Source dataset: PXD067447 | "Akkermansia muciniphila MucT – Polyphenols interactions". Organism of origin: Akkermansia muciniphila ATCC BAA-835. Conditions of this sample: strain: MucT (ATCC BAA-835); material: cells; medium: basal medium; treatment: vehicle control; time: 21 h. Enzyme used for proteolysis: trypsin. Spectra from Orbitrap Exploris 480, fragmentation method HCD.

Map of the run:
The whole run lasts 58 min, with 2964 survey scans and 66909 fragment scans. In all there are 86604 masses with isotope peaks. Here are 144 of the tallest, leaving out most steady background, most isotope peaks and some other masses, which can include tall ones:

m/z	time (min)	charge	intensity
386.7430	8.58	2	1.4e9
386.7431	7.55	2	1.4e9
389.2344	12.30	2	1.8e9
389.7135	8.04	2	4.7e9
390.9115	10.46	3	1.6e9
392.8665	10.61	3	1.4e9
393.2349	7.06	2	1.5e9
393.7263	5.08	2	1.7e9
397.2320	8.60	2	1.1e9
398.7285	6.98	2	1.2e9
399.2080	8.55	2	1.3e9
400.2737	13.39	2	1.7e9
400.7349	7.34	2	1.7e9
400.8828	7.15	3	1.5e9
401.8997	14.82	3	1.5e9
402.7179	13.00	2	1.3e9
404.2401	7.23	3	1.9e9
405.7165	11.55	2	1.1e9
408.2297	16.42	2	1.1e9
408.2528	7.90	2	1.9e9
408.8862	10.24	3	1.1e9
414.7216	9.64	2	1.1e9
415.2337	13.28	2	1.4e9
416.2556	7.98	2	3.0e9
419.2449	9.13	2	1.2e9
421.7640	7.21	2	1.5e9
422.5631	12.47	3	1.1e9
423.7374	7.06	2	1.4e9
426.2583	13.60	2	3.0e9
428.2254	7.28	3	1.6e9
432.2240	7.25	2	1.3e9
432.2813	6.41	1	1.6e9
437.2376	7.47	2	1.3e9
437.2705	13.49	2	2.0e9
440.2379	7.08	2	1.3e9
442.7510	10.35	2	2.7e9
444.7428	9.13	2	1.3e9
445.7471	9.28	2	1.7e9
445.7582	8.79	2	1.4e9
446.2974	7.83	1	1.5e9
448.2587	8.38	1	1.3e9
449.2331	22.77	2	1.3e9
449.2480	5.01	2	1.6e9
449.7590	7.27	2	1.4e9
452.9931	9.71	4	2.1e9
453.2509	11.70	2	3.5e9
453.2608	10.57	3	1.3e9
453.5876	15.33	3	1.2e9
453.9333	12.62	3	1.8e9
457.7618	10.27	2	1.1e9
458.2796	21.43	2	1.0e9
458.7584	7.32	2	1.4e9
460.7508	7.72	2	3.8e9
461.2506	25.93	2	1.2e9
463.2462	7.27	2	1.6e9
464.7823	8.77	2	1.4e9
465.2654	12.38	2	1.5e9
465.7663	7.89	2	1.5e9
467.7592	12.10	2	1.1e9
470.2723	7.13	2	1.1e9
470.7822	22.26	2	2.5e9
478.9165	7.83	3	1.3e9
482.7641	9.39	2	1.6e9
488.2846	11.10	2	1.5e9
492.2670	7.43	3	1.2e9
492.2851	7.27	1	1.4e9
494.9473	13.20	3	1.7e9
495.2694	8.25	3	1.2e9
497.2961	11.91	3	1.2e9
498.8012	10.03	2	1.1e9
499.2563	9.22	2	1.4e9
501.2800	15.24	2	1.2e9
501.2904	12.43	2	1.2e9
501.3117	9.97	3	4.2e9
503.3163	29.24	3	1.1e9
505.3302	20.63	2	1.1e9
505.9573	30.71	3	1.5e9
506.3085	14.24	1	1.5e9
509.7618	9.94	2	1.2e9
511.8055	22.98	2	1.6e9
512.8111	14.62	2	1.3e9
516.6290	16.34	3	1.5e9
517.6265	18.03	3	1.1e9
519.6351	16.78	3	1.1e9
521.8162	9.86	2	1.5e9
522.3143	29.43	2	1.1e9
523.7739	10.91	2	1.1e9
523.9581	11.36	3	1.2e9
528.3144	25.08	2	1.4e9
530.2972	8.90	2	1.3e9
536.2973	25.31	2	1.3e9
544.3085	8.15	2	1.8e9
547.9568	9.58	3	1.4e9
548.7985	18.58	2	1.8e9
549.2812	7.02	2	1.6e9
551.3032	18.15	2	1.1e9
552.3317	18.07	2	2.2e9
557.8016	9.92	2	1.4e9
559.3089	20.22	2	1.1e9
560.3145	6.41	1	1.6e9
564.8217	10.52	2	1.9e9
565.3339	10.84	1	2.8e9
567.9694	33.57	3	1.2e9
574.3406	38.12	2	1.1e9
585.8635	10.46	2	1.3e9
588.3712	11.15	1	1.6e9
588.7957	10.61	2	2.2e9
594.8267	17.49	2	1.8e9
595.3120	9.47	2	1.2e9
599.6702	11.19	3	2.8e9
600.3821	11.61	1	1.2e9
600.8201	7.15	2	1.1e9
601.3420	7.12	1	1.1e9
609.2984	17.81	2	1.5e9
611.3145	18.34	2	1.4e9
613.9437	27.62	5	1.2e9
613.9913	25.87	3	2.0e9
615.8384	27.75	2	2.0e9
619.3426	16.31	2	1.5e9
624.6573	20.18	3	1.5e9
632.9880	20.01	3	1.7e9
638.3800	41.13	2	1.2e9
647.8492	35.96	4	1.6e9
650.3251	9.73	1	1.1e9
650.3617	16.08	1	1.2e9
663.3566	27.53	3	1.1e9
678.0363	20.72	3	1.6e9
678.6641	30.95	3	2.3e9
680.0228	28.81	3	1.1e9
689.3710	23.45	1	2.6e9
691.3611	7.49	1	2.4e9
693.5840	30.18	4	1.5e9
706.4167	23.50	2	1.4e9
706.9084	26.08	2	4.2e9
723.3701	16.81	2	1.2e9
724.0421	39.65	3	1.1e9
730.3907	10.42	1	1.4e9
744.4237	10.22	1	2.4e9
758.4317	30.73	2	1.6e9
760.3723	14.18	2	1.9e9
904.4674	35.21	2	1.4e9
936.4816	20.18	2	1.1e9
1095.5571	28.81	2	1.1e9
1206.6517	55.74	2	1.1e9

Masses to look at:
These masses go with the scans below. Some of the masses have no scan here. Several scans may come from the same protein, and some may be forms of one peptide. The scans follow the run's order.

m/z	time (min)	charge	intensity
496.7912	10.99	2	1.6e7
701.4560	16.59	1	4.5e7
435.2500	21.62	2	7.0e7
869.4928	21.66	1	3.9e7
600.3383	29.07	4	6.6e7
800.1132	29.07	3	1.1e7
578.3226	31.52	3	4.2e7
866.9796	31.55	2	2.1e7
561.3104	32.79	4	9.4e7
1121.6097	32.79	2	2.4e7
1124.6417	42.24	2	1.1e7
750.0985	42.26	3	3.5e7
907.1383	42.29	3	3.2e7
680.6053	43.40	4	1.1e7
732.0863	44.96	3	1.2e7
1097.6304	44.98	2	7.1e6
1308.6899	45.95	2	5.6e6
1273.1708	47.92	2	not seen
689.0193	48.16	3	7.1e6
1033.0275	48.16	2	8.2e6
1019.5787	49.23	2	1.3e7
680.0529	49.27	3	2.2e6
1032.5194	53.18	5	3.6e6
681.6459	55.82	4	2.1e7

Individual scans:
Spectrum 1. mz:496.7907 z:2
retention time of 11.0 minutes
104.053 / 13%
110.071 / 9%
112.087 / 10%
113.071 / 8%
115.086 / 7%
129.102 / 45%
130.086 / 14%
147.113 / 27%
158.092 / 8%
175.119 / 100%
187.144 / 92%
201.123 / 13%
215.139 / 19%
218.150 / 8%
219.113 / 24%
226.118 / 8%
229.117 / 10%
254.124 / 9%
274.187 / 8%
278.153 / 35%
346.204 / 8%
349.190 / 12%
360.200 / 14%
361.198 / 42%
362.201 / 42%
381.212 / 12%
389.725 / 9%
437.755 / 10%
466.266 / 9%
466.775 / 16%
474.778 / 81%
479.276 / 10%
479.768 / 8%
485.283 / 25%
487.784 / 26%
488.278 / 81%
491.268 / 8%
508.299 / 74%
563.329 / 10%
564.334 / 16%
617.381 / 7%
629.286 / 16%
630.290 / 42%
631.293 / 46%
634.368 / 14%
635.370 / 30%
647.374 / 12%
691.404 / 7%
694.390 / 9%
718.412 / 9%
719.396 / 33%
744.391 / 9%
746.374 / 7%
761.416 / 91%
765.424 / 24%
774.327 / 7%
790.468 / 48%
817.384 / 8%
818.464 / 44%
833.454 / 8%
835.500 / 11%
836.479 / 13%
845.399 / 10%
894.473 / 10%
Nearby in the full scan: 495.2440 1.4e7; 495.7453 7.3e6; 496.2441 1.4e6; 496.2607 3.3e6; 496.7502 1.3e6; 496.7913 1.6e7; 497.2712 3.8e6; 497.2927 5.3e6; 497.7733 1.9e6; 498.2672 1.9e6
Assigned peaks: 112.09 is imm. R-NH3, 158.09 is y1-NH3, 175.12 is y1, 274.19 is y2, 360.20 is b6^2+, 361.20 is int RGF, 437.76 is y7-NH3^2+, 487.78 is p-H2O^2+, 488.28 is p-NH3^2+, 634.37 is y5, 691.40 is a6, 719.40 is b6, 790.47 is y6, 818.46 is b7
Leading candidate: TTRGFRVR
Match probability: 35%

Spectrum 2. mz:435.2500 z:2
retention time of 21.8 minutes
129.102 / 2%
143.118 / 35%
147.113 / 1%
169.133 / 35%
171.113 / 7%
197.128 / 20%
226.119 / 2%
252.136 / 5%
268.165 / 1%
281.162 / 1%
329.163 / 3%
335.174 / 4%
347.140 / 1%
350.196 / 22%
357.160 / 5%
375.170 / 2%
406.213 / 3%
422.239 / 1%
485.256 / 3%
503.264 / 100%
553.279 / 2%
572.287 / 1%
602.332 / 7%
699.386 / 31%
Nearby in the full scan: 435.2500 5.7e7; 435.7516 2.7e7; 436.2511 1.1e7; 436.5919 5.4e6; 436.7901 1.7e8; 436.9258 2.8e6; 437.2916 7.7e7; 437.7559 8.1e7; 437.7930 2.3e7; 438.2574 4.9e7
Assigned peaks: 129.10 is y1-H2O, 143.12 is a2, 147.11 is y1, 169.13 is int PV-CO, 171.11 is b2, 197.13 is int PV, 226.12 is int PAG, 252.14 is y5^2+, 268.17 is b3, 335.17 is y3, 350.20 is y7^2+, 357.16 is int PAGM, 406.21 is y4, 422.24 is int PVPAG, 503.26 is y5, 553.28 is int PVPAGM, 602.33 is y6, 699.39 is y7
Leading candidate: GLPVPAGMK
Match probability: 99%

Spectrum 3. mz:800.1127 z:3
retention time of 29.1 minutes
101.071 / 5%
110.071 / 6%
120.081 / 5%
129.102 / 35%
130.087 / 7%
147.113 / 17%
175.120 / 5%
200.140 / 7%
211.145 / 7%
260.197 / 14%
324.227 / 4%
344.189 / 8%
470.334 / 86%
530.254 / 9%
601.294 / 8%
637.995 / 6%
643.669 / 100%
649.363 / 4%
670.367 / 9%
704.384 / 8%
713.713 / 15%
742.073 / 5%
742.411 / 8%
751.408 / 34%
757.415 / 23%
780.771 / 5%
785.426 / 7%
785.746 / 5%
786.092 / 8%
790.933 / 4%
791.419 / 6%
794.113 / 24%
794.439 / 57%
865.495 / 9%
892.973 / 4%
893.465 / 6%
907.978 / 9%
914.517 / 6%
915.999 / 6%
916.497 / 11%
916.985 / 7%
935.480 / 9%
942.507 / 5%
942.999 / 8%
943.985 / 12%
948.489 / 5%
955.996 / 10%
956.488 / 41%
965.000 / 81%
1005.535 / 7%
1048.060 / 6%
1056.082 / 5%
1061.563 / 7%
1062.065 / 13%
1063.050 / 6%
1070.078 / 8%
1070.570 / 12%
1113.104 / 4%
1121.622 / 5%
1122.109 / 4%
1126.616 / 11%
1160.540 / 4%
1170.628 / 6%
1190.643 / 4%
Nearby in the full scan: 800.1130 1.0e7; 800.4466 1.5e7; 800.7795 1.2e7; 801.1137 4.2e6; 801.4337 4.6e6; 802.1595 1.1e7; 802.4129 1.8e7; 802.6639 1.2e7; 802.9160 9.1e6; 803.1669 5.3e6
Assigned peaks: 120.08 is imm. F, 129.10 is y1-H2O, 130.09 is y1-NH3, 147.11 is y1, 211.15 is int PL, 260.20 is y2, 324.23 is int PLI, 344.19 is b5^2+, 470.33 is y4, 670.37 is b12^2+, 742.41 is y14-H2O^2+, 751.41 is y14^2+, 794.11 is p-H2O^3+, 794.44 is p-NH3^3+, 956.00 is b17-H2O^2+, 956.49 is b17-NH3^2+, 965.00 is b17^2+, 1061.56 is b19-NH3^2+, 1062.07 is b19-NH3^2+ M+1, 1070.08 is b19^2+, 1113.10 is y20-NH3^2+, 1121.62 is y20^2+, 1126.62 is b10
Leading candidate: RSWTRPLASAGRPVFMDPLIK
Match probability: 90%

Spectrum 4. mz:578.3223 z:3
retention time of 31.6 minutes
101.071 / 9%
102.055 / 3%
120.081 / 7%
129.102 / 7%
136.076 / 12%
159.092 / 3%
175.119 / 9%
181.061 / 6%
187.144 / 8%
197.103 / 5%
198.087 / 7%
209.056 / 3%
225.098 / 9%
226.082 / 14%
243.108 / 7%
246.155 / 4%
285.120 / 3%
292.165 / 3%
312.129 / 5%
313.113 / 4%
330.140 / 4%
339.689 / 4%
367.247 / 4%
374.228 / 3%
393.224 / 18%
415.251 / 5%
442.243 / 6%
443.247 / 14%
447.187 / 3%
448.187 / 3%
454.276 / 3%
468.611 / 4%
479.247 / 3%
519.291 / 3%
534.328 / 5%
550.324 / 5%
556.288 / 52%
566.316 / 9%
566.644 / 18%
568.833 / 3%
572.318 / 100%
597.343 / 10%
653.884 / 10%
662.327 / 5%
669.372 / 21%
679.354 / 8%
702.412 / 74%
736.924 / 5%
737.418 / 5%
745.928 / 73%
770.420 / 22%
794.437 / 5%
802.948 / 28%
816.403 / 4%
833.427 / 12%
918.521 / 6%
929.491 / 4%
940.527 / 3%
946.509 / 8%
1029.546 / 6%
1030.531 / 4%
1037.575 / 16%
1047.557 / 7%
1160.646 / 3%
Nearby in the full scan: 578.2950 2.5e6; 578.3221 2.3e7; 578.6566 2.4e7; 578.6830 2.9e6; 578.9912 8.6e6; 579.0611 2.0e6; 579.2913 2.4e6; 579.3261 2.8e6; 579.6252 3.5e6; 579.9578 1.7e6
Assigned peaks: 101.07 is a1, 120.08 is imm. F, 136.08 is imm. Y, 175.12 is y1, 225.10 is b2-H2O, 226.08 is b2-NH3, 243.11 is b2, 246.16 is y2, 312.13 is b3-H2O, 313.11 is b3-NH3, 330.14 is b3, 339.69 is b6-H2O^2+, 367.25 is int PLR, 393.22 is y3, 454.28 is int SPLR, 468.61 is y12^3+, 519.29 is y9^2+, 556.29 is y4, 572.32 is p-H2O^3+, 597.34 is y10^2+, 653.88 is y11^2+, 669.37 is y5, 679.35 is b6-NH3, 702.41 is y12^2+, 736.92 is y13-H2O^2+, 737.42 is y13-NH3^2+, 745.93 is y13^2+, 770.42 is y6, 794.44 is y14-NH3^2+, 802.95 is y14^2+, 833.43 is b8-NH3, 940.53 is y8, 946.51 is b9-NH3, 1037.58 is y9, 1047.56 is b10-NH3, 1160.65 is b11-NH3
Leading candidate: QNSPLRPGITLYFAR
Match probability: 99%

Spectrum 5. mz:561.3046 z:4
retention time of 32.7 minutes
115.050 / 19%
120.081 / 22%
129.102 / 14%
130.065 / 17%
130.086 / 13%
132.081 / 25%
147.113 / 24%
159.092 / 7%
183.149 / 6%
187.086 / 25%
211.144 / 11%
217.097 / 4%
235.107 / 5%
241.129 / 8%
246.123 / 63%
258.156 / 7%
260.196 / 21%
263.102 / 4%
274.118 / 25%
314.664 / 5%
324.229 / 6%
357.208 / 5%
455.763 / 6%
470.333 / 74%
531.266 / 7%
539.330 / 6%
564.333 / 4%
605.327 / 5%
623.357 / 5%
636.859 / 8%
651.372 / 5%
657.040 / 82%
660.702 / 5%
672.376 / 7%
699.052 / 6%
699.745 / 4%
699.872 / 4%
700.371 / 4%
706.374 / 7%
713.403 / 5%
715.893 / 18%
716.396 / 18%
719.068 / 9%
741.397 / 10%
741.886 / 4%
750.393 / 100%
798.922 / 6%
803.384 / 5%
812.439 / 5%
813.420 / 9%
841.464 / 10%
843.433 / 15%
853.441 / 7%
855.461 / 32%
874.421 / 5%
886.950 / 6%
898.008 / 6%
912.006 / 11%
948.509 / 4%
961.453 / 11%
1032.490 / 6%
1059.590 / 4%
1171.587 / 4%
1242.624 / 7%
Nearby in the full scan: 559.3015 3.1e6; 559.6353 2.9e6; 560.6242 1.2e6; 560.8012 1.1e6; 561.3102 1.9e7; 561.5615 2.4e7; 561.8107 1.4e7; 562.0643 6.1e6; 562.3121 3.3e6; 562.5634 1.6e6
Relative to scan 3, the neutral mass is about 156.13 Da lighter. Shared peaks include that scan's y1, y2 and y4. Shifted by that mass, divided by the ion's charge: scan 3's b17^2+ to 886.95 (b16^2+ here).
Assigned peaks: 120.08 is imm. F, 129.10 is y1-H2O, 130.09 is y1-NH3, 147.11 is y1, 159.09 is imm. W, 183.15 is int PL-CO, 211.14 is int PL, 246.12 is a2, 258.16 is int TR, 260.20 is y2, 274.12 is b2, 314.66 is b5^2+, 324.23 is int PLI, 470.33 is y4, 531.27 is b4, 623.36 is y17^3+, 636.86 is y11^2+, 657.04 is y18^3+, 672.38 is y12^2+, 713.40 is a6, 715.89 is y13^2+, 716.40 is y6, 719.07 is y19^3+, 741.40 is b6, 812.44 is b7, 886.95 is b16^2+, 1059.59 is y9
Leading candidate: SWTRPLASAGRPVFMDPLIK
Match probability: 90%

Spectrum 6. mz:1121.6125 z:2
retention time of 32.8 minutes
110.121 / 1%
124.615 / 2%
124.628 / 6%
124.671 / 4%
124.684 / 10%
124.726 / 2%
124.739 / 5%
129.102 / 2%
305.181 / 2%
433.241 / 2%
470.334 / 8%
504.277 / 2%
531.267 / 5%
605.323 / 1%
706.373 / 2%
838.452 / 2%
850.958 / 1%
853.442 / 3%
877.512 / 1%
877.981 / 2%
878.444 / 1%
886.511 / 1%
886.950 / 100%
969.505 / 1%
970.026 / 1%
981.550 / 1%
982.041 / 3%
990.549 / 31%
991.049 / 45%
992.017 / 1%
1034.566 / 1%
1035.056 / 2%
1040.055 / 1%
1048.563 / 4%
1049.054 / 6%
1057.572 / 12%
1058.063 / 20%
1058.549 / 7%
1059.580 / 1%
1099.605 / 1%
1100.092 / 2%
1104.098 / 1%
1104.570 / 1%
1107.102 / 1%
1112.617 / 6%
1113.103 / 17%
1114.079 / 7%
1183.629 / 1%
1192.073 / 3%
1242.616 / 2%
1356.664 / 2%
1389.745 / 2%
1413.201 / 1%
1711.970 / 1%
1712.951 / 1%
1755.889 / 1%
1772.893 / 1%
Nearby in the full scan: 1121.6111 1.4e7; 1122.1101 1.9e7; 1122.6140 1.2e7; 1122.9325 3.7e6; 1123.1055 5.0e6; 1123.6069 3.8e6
The same neutral mass as scan 5, at another charge and at about the same time. Recurring here: that scan's b4, b16^2+, y4 and y9.
Assigned peaks: 129.10 is y1-H2O, 470.33 is y4, 531.27 is b4, 878.44 is b16-NH3^2+, 886.95 is b16^2+, 992.02 is b18^2+, 1040.06 is b19-NH3^2+, 1048.56 is b19^2+, 1059.58 is y9, 1112.62 is p-H2O^2+, 1113.10 is p-NH3^2+, 1183.63 is b11, 1711.97 is y16, 1772.89 is b16
Leading candidate: SWTRPLASAGRPVFMDPLIK
Match probability: 90%

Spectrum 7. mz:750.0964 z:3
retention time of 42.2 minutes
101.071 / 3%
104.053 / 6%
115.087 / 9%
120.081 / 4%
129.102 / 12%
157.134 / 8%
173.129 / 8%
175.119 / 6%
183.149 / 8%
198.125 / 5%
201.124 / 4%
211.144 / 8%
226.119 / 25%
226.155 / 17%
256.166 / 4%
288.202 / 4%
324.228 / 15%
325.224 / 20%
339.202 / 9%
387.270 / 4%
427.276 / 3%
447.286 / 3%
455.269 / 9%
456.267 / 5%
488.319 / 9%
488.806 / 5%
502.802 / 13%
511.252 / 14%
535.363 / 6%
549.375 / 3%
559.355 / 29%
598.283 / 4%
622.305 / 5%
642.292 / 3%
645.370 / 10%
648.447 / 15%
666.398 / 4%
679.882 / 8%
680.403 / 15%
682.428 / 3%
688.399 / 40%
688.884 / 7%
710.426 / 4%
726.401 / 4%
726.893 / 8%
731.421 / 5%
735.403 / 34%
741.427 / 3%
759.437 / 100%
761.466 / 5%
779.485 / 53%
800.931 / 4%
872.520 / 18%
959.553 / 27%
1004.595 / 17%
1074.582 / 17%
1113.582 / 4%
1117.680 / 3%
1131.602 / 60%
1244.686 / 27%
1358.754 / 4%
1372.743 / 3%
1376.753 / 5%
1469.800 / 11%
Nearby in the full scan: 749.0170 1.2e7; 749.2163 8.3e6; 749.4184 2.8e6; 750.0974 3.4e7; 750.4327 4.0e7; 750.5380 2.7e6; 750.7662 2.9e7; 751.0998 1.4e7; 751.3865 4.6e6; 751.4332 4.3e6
Assigned peaks: 101.07 is imm. Q, 104.05 is imm. M, 173.13 is int SI-CO, 175.12 is y1, 183.15 is int PI-CO, 198.13 is int PQ-CO, 201.12 is int SI, 211.14 is int PI, 226.12 is int PQ, 226.16 is b2, 288.20 is y2, 324.23 is int PIL, 325.22 is b3, 339.20 is int PQL, 387.27 is y3, 455.27 is int PILM, 488.32 is y4, 502.80 is b9^2+, 511.25 is int PQLGD, 535.36 is b5, 559.36 is y5, 598.28 is int PQLGDS, 645.37 is b12^2+, 648.45 is b6, 679.88 is b13-H2O^2+, 688.40 is y6, 688.88 is b13^2+, 726.40 is y14-H2O^2+, 726.89 is y14-NH3^2+, 735.40 is y14^2+, 741.43 is y7-H2O, 759.44 is y7, 779.49 is b7, 872.52 is y8, 959.55 is y9, 1004.60 is b9, 1074.58 is y10, 1113.58 is y11-H2O, 1117.68 is b10, 1131.60 is y11, 1244.69 is y12, 1358.75 is b13-H2O, 1372.74 is y13, 1376.75 is b13, 1469.80 is y14
Leading candidate: PKVPILMPQLGDSIAEATVLR
Match probability: 99%

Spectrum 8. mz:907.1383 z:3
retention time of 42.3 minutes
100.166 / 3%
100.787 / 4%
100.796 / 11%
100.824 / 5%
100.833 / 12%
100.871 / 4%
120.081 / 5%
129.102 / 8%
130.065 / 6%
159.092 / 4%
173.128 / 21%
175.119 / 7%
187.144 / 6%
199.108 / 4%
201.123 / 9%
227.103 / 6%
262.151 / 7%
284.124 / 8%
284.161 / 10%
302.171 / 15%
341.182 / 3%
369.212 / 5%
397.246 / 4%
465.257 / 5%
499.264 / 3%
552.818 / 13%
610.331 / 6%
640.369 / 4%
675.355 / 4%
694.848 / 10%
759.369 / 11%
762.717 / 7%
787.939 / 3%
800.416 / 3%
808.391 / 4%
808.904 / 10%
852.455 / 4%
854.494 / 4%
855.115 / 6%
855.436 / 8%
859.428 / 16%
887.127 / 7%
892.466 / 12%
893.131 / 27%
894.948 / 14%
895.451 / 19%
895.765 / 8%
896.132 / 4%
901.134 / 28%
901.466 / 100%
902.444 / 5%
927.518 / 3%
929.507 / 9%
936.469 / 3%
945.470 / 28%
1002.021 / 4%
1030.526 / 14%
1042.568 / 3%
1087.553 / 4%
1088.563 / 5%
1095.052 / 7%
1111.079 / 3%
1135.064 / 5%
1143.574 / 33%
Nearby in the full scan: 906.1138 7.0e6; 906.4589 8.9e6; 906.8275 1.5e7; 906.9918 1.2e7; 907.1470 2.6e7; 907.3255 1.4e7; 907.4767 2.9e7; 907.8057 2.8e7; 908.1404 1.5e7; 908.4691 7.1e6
Assigned peaks: 120.08 is b2-NH3^2+, 175.12 is y1, 499.26 is b4, 552.82 is y9^2+, 610.33 is y10^2+, 787.94 is y13^2+, 808.39 is b13^2+, 852.46 is y14^2+, 901.13 is p-H2O^3+, 901.47 is p-NH3^3+, 1111.08 is y18^2+
Leading candidate: RVNERTMEELLEDYNRLIAQAR
Match probability: 90%

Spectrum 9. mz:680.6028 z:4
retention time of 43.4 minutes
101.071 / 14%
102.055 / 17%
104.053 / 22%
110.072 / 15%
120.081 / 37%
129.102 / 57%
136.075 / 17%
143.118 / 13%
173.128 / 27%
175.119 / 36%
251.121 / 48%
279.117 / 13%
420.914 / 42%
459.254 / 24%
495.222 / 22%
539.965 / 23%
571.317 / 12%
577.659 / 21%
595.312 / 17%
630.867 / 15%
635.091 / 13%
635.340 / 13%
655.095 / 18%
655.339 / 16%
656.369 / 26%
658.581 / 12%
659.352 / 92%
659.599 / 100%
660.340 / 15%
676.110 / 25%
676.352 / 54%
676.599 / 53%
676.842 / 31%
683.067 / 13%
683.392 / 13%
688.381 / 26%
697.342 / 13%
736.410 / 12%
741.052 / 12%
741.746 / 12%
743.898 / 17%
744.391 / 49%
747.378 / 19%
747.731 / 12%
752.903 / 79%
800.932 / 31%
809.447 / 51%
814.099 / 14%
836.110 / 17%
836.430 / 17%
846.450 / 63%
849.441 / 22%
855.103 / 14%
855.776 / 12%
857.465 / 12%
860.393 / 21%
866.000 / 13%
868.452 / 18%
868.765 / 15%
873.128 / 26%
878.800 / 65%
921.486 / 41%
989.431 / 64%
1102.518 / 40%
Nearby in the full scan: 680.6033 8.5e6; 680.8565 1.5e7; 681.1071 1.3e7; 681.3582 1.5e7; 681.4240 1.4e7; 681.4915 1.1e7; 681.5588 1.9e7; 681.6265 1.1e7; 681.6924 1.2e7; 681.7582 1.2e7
Assigned peaks: 101.07 is imm. Q, 102.06 is imm. E, 104.05 is imm. M, 136.08 is imm. Y, 175.12 is y1, 420.91 is y10^3+, 459.25 is y11^3+, 495.22 is b8^2+, 539.97 is y13^3+, 577.66 is y14^3+, 630.87 is y10^2+, 676.35 is p-NH3^4+, 676.60 is p-NH3^4+ M+1, 688.38 is y11^2+, 741.05 is y18^3+, 743.90 is y12-H2O^2+, 744.39 is y12-NH3^2+, 752.90 is y12^2+, 800.93 is y13-NH3^2+, 809.45 is y13^2+, 857.47 is y14-NH3^2+, 860.39 is b7, 989.43 is b8, 1102.52 is b9
Leading candidate: VNERTMEELLEDYNRLIAQARR
Match probability: 90%

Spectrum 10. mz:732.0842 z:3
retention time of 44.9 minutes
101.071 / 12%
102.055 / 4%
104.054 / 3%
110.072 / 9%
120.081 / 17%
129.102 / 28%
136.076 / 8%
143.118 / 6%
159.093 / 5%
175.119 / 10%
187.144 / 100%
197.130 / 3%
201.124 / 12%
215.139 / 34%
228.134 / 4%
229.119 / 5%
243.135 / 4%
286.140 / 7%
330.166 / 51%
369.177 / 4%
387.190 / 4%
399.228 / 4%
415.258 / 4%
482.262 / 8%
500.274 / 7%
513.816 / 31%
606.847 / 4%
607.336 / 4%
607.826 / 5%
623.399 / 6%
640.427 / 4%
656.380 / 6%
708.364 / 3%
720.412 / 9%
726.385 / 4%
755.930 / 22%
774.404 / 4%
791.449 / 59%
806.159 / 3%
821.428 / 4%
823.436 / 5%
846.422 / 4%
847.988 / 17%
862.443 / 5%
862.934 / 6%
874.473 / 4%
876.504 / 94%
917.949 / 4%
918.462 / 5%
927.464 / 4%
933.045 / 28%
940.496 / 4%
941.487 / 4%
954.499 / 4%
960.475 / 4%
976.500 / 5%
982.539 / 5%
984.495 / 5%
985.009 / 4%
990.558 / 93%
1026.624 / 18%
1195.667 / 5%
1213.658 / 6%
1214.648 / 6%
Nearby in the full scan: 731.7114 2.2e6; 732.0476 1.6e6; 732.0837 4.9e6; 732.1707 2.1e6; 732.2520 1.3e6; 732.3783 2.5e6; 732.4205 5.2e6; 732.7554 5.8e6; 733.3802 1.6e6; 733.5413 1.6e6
Assigned peaks: 101.07 is imm. Q, 104.05 is imm. M, 175.12 is y1, 187.14 is a2, 197.13 is b2-H2O, 201.12 is int ID-CO, 215.14 is b2, 228.13 is int QV, 229.12 is int ID, 286.14 is int DIG, 330.17 is b3, 482.26 is b5-H2O, 500.27 is b5, 513.82 is y9^2+, 606.85 is y11^2+, 623.40 is y5-NH3, 640.43 is y5, 656.38 is y12^2+, 720.41 is y13^2+, 755.93 is y14^2+, 791.45 is y15^2+, 847.99 is y16^2+, 876.50 is y17^2+, 933.05 is y18^2+, 990.56 is y19^2+, 1026.62 is y9, 1195.67 is y11-NH3
Leading candidate: TIDIGIAAQVADGVMVPVLRR
Match probability: 99%

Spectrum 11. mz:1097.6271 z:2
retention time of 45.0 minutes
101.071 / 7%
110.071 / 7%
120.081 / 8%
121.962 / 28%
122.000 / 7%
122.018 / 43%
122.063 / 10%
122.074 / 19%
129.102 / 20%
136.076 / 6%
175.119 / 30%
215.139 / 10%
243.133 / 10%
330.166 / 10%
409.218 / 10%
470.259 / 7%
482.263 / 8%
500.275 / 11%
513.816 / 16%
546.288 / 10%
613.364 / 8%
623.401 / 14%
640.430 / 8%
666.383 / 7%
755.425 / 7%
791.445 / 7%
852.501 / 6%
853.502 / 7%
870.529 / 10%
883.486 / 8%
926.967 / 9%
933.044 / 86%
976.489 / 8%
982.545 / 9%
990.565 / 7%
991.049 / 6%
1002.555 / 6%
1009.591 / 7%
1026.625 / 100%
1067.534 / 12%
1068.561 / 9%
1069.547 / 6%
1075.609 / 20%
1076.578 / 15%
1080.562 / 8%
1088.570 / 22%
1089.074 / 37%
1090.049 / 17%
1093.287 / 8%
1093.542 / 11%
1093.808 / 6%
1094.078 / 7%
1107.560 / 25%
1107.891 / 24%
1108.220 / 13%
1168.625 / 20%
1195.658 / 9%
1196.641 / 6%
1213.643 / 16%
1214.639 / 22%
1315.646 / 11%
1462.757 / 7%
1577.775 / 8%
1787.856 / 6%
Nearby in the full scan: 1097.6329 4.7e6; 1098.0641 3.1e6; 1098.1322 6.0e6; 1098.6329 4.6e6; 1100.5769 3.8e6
The same neutral mass as scan 10, in a different charge state and at about the same time. Shared peaks include scan 10's b3, b5, y1, y5, y9, y15^2+, y18^2+ and y19^2+.
Assigned peaks: 101.07 is imm. Q, 175.12 is y1, 215.14 is b2, 330.17 is b3, 482.26 is b5-H2O, 500.28 is b5, 613.36 is b6, 623.40 is y5-NH3, 640.43 is y5, 666.38 is b7-H2O, 755.43 is b8, 791.45 is y15^2+, 853.50 is y7-NH3, 870.53 is y7, 883.49 is b9, 933.04 is y18^2+, 982.55 is b10, 990.57 is y19^2+, 1009.59 is y9-NH3, 1026.63 is y9, 1168.63 is b12, 1195.66 is y11-NH3
Leading candidate: TIDIGIAAQVADGVMVPVLRR
Match probability: 99%

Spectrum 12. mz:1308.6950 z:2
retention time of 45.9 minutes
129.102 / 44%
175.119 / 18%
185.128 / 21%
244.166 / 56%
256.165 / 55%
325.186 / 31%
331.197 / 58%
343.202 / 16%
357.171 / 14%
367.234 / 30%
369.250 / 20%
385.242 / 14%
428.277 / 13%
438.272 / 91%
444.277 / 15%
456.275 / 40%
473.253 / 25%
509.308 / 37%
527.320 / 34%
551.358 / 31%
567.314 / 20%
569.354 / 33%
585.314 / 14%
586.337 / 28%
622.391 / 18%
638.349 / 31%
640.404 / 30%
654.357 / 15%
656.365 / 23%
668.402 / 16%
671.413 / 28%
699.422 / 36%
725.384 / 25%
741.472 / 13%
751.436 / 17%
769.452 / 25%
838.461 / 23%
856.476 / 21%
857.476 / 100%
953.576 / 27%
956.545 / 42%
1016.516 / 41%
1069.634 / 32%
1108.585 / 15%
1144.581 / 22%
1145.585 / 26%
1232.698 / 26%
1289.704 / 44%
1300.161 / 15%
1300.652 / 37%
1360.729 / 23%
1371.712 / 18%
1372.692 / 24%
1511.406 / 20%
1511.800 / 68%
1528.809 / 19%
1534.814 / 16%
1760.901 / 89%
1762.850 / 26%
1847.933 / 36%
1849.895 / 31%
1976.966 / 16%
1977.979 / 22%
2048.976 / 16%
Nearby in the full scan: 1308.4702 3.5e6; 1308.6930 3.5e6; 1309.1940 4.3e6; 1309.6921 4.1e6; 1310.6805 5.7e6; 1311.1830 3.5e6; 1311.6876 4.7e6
Assigned peaks: 129.10 is y1-H2O, 185.13 is b2, 244.17 is y2, 256.17 is b3, 331.20 is y3, 369.25 is b4, 385.24 is int LALS, 438.27 is b5-H2O, 444.28 is y4, 456.28 is b5, 551.36 is b6-H2O, 622.39 is b7-H2O, 640.40 is b7, 671.41 is y6, 751.44 is b8-H2O, 769.45 is b8, 838.46 is b9-H2O, 856.48 is b9, 857.48 is y8, 956.55 is y9, 1069.63 is y10, 1232.70 is y11, 1289.70 is y12, 1300.16 is p-NH3^2+, 1300.65 is p-NH3^2+ M+1, 1360.73 is y13, 1534.81 is y14, 1760.90 is y16, 1847.93 is y17, 1976.97 is y18, 1977.98 is y18 M+1
Leading candidate: ALALSLAESPEC[Propionamide]AGYLVGENILSPK
Match probability: 90%

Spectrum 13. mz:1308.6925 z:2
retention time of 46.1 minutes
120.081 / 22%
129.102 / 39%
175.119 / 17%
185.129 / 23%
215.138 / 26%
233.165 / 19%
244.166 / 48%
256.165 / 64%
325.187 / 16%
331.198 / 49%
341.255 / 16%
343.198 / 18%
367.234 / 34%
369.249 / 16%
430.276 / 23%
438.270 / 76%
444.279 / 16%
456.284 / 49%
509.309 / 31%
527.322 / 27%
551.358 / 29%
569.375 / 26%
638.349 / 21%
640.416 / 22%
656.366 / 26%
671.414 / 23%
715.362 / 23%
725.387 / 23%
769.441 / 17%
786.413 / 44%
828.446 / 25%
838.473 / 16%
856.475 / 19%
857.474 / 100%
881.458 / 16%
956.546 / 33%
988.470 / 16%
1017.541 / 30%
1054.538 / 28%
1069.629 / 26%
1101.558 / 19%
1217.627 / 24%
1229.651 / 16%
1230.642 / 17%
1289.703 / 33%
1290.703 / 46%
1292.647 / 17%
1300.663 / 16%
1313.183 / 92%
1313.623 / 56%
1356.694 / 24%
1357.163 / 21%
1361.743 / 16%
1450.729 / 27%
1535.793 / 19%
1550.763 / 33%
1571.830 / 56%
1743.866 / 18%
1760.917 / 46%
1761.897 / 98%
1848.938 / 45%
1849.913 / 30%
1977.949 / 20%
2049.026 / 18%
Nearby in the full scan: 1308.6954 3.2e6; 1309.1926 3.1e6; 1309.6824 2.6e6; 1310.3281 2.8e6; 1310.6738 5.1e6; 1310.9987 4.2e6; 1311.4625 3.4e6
Same precursor as scan 12 and at about the same time. Recurring here: that scan's y3, y4, y6, y8, y9, y10, y12 and y16.
Assigned peaks: 129.10 is y1-H2O, 185.13 is b2, 244.17 is y2, 256.17 is b3, 331.20 is y3, 341.26 is a4, 369.25 is b4, 438.27 is b5-H2O, 444.28 is y4, 456.28 is b5, 551.36 is b6-H2O, 569.38 is b6, 671.41 is y6, 769.44 is b8, 838.47 is b9-H2O, 856.48 is b9, 857.47 is y8, 956.55 is y9, 1069.63 is y10, 1289.70 is y12, 1290.70 is y12 M+1, 1743.87 is y16-NH3, 1760.92 is y16
Leading candidate: ALALSLAESPEC[Propionamide]AGYLVGENILSPK
Match probability: 70%

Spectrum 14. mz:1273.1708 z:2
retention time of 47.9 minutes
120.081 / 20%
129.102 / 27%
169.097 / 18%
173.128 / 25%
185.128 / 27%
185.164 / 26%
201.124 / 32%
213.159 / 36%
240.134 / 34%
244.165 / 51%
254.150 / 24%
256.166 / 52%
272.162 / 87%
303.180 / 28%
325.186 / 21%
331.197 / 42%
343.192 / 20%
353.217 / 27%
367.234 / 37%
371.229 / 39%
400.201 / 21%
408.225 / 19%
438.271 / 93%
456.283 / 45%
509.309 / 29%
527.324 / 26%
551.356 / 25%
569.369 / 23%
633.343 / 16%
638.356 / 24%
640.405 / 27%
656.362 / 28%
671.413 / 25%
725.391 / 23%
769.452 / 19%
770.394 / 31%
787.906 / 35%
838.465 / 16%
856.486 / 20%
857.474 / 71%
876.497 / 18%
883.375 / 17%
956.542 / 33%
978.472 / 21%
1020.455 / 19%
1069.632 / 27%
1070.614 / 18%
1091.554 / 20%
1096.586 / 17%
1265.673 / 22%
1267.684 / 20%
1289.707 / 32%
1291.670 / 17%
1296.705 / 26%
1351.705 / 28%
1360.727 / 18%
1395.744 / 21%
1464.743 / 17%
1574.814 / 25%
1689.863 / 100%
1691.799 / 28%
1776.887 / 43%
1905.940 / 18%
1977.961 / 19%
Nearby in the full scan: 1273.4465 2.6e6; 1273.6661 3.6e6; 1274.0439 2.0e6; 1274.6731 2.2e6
Against scan 12, the neutral mass is about 71.05 Da lighter. The peaks in common include that scan's y2, y3, y6, y8, y9, y10, y12 and y13. Moved by the same mass: scan 12's y16 to 1689.86, y17 to 1776.89, y18 to 1905.94.
Assigned peaks: 129.10 is y1-H2O, 173.13 is int LS-CO, 185.13 is b2, 185.16 is int LV-CO, 201.12 is int LS, 213.16 is int LV, 244.17 is y2, 254.15 is int ALS-H2O, 256.17 is b3, 272.16 is int ALS, 331.20 is y3, 438.27 is b5-H2O, 456.28 is b5, 551.36 is b6-H2O, 569.37 is b6, 640.41 is b7, 671.41 is y6, 769.45 is b8, 787.91 is y15-H2O^2+, 838.47 is b9-H2O, 856.49 is b9, 857.47 is y8, 956.54 is y9, 1069.63 is y10, 1289.71 is y12, 1360.73 is y13, 1574.81 is y15-H2O, 1689.86 is y16, 1776.89 is y17, 1905.94 is y18
Leading candidate: ALALSLAESPECAGYLVGENILSPK
Match probability: 99%

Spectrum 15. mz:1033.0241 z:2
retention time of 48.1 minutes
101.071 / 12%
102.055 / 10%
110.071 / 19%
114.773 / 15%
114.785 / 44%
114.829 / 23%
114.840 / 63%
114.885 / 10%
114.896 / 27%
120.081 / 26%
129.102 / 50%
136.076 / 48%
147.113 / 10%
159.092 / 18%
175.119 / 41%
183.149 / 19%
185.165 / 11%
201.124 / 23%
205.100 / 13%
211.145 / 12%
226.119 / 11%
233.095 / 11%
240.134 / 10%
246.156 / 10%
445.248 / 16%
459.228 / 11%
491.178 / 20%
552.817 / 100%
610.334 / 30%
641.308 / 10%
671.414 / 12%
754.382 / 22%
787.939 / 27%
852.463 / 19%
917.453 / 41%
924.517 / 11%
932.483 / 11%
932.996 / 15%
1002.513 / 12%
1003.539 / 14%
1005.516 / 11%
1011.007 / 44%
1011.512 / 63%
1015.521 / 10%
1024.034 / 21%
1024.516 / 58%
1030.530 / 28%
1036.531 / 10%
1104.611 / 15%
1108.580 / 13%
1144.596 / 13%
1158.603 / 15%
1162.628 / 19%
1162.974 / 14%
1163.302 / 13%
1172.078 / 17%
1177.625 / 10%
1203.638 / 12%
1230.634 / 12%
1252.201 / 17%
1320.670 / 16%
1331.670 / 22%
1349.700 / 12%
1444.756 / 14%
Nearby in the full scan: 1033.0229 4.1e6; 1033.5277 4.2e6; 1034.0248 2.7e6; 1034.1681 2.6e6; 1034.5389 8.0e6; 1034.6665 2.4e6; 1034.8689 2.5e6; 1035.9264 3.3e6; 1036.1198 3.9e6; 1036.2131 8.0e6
Compared with scan 8, this peptide measures about 654.36 Da lighter. Recurring here: scan 8's y1, y9^2+, y10^2+, y13^2+ and y14^2+.
Assigned peaks: 101.07 is imm. Q, 102.06 is imm. E, 136.08 is imm. Y, 175.12 is y1, 205.10 is a2, 233.10 is b2, 246.16 is y2, 445.25 is y4, 491.18 is b4, 552.82 is y9^2+, 610.33 is y10^2+, 671.41 is y6, 787.94 is y13^2+, 852.46 is y14^2+, 1024.03 is p-H2O^2+, 1024.52 is p-NH3^2+, 1104.61 is y9, 1331.67 is y11-NH3, 1444.76 is y12-NH3
Leading candidate: TMEELLEDYNRLIAQAR
Match probability: 99%

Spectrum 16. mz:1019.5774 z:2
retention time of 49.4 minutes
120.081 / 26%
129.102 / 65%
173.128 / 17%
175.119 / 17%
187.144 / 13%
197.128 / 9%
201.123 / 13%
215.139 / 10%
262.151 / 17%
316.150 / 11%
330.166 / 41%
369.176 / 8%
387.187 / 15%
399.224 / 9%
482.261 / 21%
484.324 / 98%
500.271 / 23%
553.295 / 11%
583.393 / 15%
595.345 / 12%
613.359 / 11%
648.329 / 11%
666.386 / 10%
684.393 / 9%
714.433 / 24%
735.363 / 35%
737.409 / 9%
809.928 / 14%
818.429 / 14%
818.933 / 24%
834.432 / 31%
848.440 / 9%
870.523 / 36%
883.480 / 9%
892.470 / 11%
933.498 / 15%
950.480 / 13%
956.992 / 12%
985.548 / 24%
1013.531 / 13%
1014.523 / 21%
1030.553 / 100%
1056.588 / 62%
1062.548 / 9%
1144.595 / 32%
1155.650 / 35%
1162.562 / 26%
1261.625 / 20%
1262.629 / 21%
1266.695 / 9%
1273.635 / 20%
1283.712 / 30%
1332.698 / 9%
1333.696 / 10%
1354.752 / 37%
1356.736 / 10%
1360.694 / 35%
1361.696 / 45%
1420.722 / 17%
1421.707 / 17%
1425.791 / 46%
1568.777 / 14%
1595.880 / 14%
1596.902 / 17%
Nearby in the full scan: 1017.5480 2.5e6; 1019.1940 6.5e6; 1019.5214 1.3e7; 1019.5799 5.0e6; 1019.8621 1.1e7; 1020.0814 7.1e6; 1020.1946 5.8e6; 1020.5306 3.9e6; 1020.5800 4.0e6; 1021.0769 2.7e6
Compared with scan 10, the neutral mass is about 156.09 Da lighter. Shared peaks include that scan's b2, b3, b5 and y1. Moved by the same mass: that scan's y5 to 484.32 (y4 here), y9 to 870.52 (y8 here).
Assigned peaks: 175.12 is y1, 187.14 is a2, 197.13 is b2-H2O, 215.14 is b2, 330.17 is b3, 399.22 is int IDIG, 482.26 is b5-H2O, 484.32 is y4, 500.27 is b5, 583.39 is y5, 595.35 is b6-H2O, 613.36 is b6, 666.39 is b7-H2O, 684.39 is b7, 714.43 is y6, 870.52 is y8, 985.55 is y9, 1056.59 is y10, 1155.65 is y11, 1266.70 is y12-NH3, 1283.71 is y12, 1354.75 is y13, 1425.79 is y14, 1595.88 is y16
Leading candidate: TIDIGIAAQVADGVMVPVLR
Match probability: 99%
Probable co-eluting peptide: SLDAYLRMPDVVKFFENPVVSSAVESR, charge 3, m/z 1019.19; its peaks: 201.12 is b2, 262.15 is y2, 316.15 is b3, 387.19 is b4, 648.33 is y6, 735.36 is y7, 834.43 is y8, 933.50 is y9, 950.48 is b8, 1030.55 is y10, 1144.60 is y11, 1162.56 is b10, 1261.63 is b11, 1273.64 is y12, 1360.69 is b12

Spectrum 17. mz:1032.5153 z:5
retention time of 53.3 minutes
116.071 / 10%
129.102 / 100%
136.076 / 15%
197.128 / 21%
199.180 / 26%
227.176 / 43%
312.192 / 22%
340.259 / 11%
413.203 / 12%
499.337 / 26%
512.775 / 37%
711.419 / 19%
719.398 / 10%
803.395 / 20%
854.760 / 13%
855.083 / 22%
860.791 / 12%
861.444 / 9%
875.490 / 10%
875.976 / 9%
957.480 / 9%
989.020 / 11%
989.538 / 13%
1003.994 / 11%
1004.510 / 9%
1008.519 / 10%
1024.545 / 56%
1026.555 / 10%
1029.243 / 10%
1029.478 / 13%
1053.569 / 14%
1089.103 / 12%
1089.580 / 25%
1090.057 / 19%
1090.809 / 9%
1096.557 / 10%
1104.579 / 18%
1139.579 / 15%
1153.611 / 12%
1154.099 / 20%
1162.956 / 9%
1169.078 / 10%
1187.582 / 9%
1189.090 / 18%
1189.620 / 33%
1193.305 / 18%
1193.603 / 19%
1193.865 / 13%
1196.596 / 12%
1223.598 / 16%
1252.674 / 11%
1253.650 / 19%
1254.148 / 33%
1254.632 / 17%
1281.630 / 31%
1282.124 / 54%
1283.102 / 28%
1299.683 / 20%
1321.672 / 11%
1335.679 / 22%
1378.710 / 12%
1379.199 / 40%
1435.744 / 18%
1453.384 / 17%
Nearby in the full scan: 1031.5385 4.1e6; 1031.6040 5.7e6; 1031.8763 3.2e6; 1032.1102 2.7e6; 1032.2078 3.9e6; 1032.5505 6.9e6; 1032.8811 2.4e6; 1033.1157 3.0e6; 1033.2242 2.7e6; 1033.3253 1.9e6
Assigned peaks: nothing assigned
Leading candidate: not identified

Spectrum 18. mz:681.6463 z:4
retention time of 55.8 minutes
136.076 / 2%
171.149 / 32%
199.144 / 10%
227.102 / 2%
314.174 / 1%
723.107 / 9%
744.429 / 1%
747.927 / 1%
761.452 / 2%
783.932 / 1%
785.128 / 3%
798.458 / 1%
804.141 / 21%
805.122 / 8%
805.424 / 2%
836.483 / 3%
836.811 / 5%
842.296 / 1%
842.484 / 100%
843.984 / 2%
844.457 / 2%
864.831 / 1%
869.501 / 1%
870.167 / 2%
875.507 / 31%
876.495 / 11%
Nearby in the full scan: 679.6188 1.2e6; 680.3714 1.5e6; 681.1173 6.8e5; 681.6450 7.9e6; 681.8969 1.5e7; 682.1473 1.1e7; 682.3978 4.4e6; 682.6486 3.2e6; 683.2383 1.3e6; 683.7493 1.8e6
Assigned peaks: 136.08 is imm. Y, 171.15 is a2, 199.14 is b2, 227.10 is int PE, 314.17 is b3, 723.11 is y18^3+, 761.45 is y19^3+, 785.13 is y20^3+, 804.14 is y21^3+, 805.42 is y6, 842.48 is y22^3+, 864.83 is b23^3+, 875.51 is y23^3+
Leading candidate: VVDGADIGRLLKRVAELLQRPEYL
Match probability: 90%

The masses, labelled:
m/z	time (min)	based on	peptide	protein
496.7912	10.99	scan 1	TTRGFRVR (only a guess)	Uncharacterized protein (A0A2N8HDE3), if the peptide is right
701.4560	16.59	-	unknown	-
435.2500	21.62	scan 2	GLPVPAGMK	Dihydrolipoamide acetyltransferase component of pyruvate dehydrogenase complex (B2UQI3)
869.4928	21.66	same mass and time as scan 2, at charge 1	GLPVPAGMK	Dihydrolipoamide acetyltransferase component of pyruvate dehydrogenase complex (B2UQI3)
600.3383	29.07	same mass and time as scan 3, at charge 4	RSWTRPLASAGRPVFMDPLIK	Dihydrolipoamide acetyltransferase component of pyruvate dehydrogenase complex (B2UQI3)
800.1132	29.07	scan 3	RSWTRPLASAGRPVFMDPLIK	Dihydrolipoamide acetyltransferase component of pyruvate dehydrogenase complex (B2UQI3)
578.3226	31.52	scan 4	QNSPLRPGITLYFAR	Dihydrolipoamide acetyltransferase component of pyruvate dehydrogenase complex (B2UQI3)
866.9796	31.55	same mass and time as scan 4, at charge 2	QNSPLRPGITLYFAR	Dihydrolipoamide acetyltransferase component of pyruvate dehydrogenase complex (B2UQI3)
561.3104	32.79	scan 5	SWTRPLASAGRPVFMDPLIK	Dihydrolipoamide acetyltransferase component of pyruvate dehydrogenase complex (B2UQI3)
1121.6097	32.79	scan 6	SWTRPLASAGRPVFMDPLIK	Dihydrolipoamide acetyltransferase component of pyruvate dehydrogenase complex (B2UQI3)
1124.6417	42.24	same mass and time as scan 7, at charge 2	PKVPILMPQLGDSIAEATVLR	Dihydrolipoamide acetyltransferase component of pyruvate dehydrogenase complex (B2UQI3)
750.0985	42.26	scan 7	PKVPILMPQLGDSIAEATVLR	Dihydrolipoamide acetyltransferase component of pyruvate dehydrogenase complex (B2UQI3)
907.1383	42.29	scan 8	RVNERTMEELLEDYNRLIAQAR	Dihydrolipoamide acetyltransferase component of pyruvate dehydrogenase complex (B2UQI3)
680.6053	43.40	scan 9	VNERTMEELLEDYNRLIAQARR	Dihydrolipoamide acetyltransferase component of pyruvate dehydrogenase complex (B2UQI3)
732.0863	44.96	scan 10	TIDIGIAAQVADGVMVPVLRR	Dihydrolipoamide acetyltransferase component of pyruvate dehydrogenase complex (B2UQI3)
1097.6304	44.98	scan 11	TIDIGIAAQVADGVMVPVLRR	Dihydrolipoamide acetyltransferase component of pyruvate dehydrogenase complex (B2UQI3)
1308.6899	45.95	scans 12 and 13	ALALSLAESPEC[Propionamide]AGYLVGENILSPK	Dihydrolipoamide acetyltransferase component of pyruvate dehydrogenase complex (B2UQI3)
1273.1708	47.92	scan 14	ALALSLAESPECAGYLVGENILSPK	Dihydrolipoamide acetyltransferase component of pyruvate dehydrogenase complex (B2UQI3)
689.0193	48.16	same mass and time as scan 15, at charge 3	TMEELLEDYNRLIAQAR	Dihydrolipoamide acetyltransferase component of pyruvate dehydrogenase complex (B2UQI3)
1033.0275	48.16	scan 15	TMEELLEDYNRLIAQAR	Dihydrolipoamide acetyltransferase component of pyruvate dehydrogenase complex (B2UQI3)
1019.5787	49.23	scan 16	TIDIGIAAQVADGVMVPVLR	Dihydrolipoamide acetyltransferase component of pyruvate dehydrogenase complex (B2UQI3)
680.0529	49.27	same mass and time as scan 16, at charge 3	TIDIGIAAQVADGVMVPVLR	Dihydrolipoamide acetyltransferase component of pyruvate dehydrogenase complex (B2UQI3)
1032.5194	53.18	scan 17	unknown	-
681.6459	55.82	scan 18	VVDGADIGRLLKRVAELLQRPEYL	Dihydrolipoamide acetyltransferase component of pyruvate dehydrogenase complex (B2UQI3)

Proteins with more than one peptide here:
- Scans 2, 3, 4, 5, 6, 7, 8, 9, 10, 11, 12, 14, 15, 16 and 18: 12 peptides of Dihydrolipoamide acetyltransferase component of pyruvate dehydrogenase complex (Amuc_0885, B2UQI3). These scans cover residues 2-22, 148-156, 224-244, 247-329 and 401-424 of its 424 residues. Scan 13 may belong here too.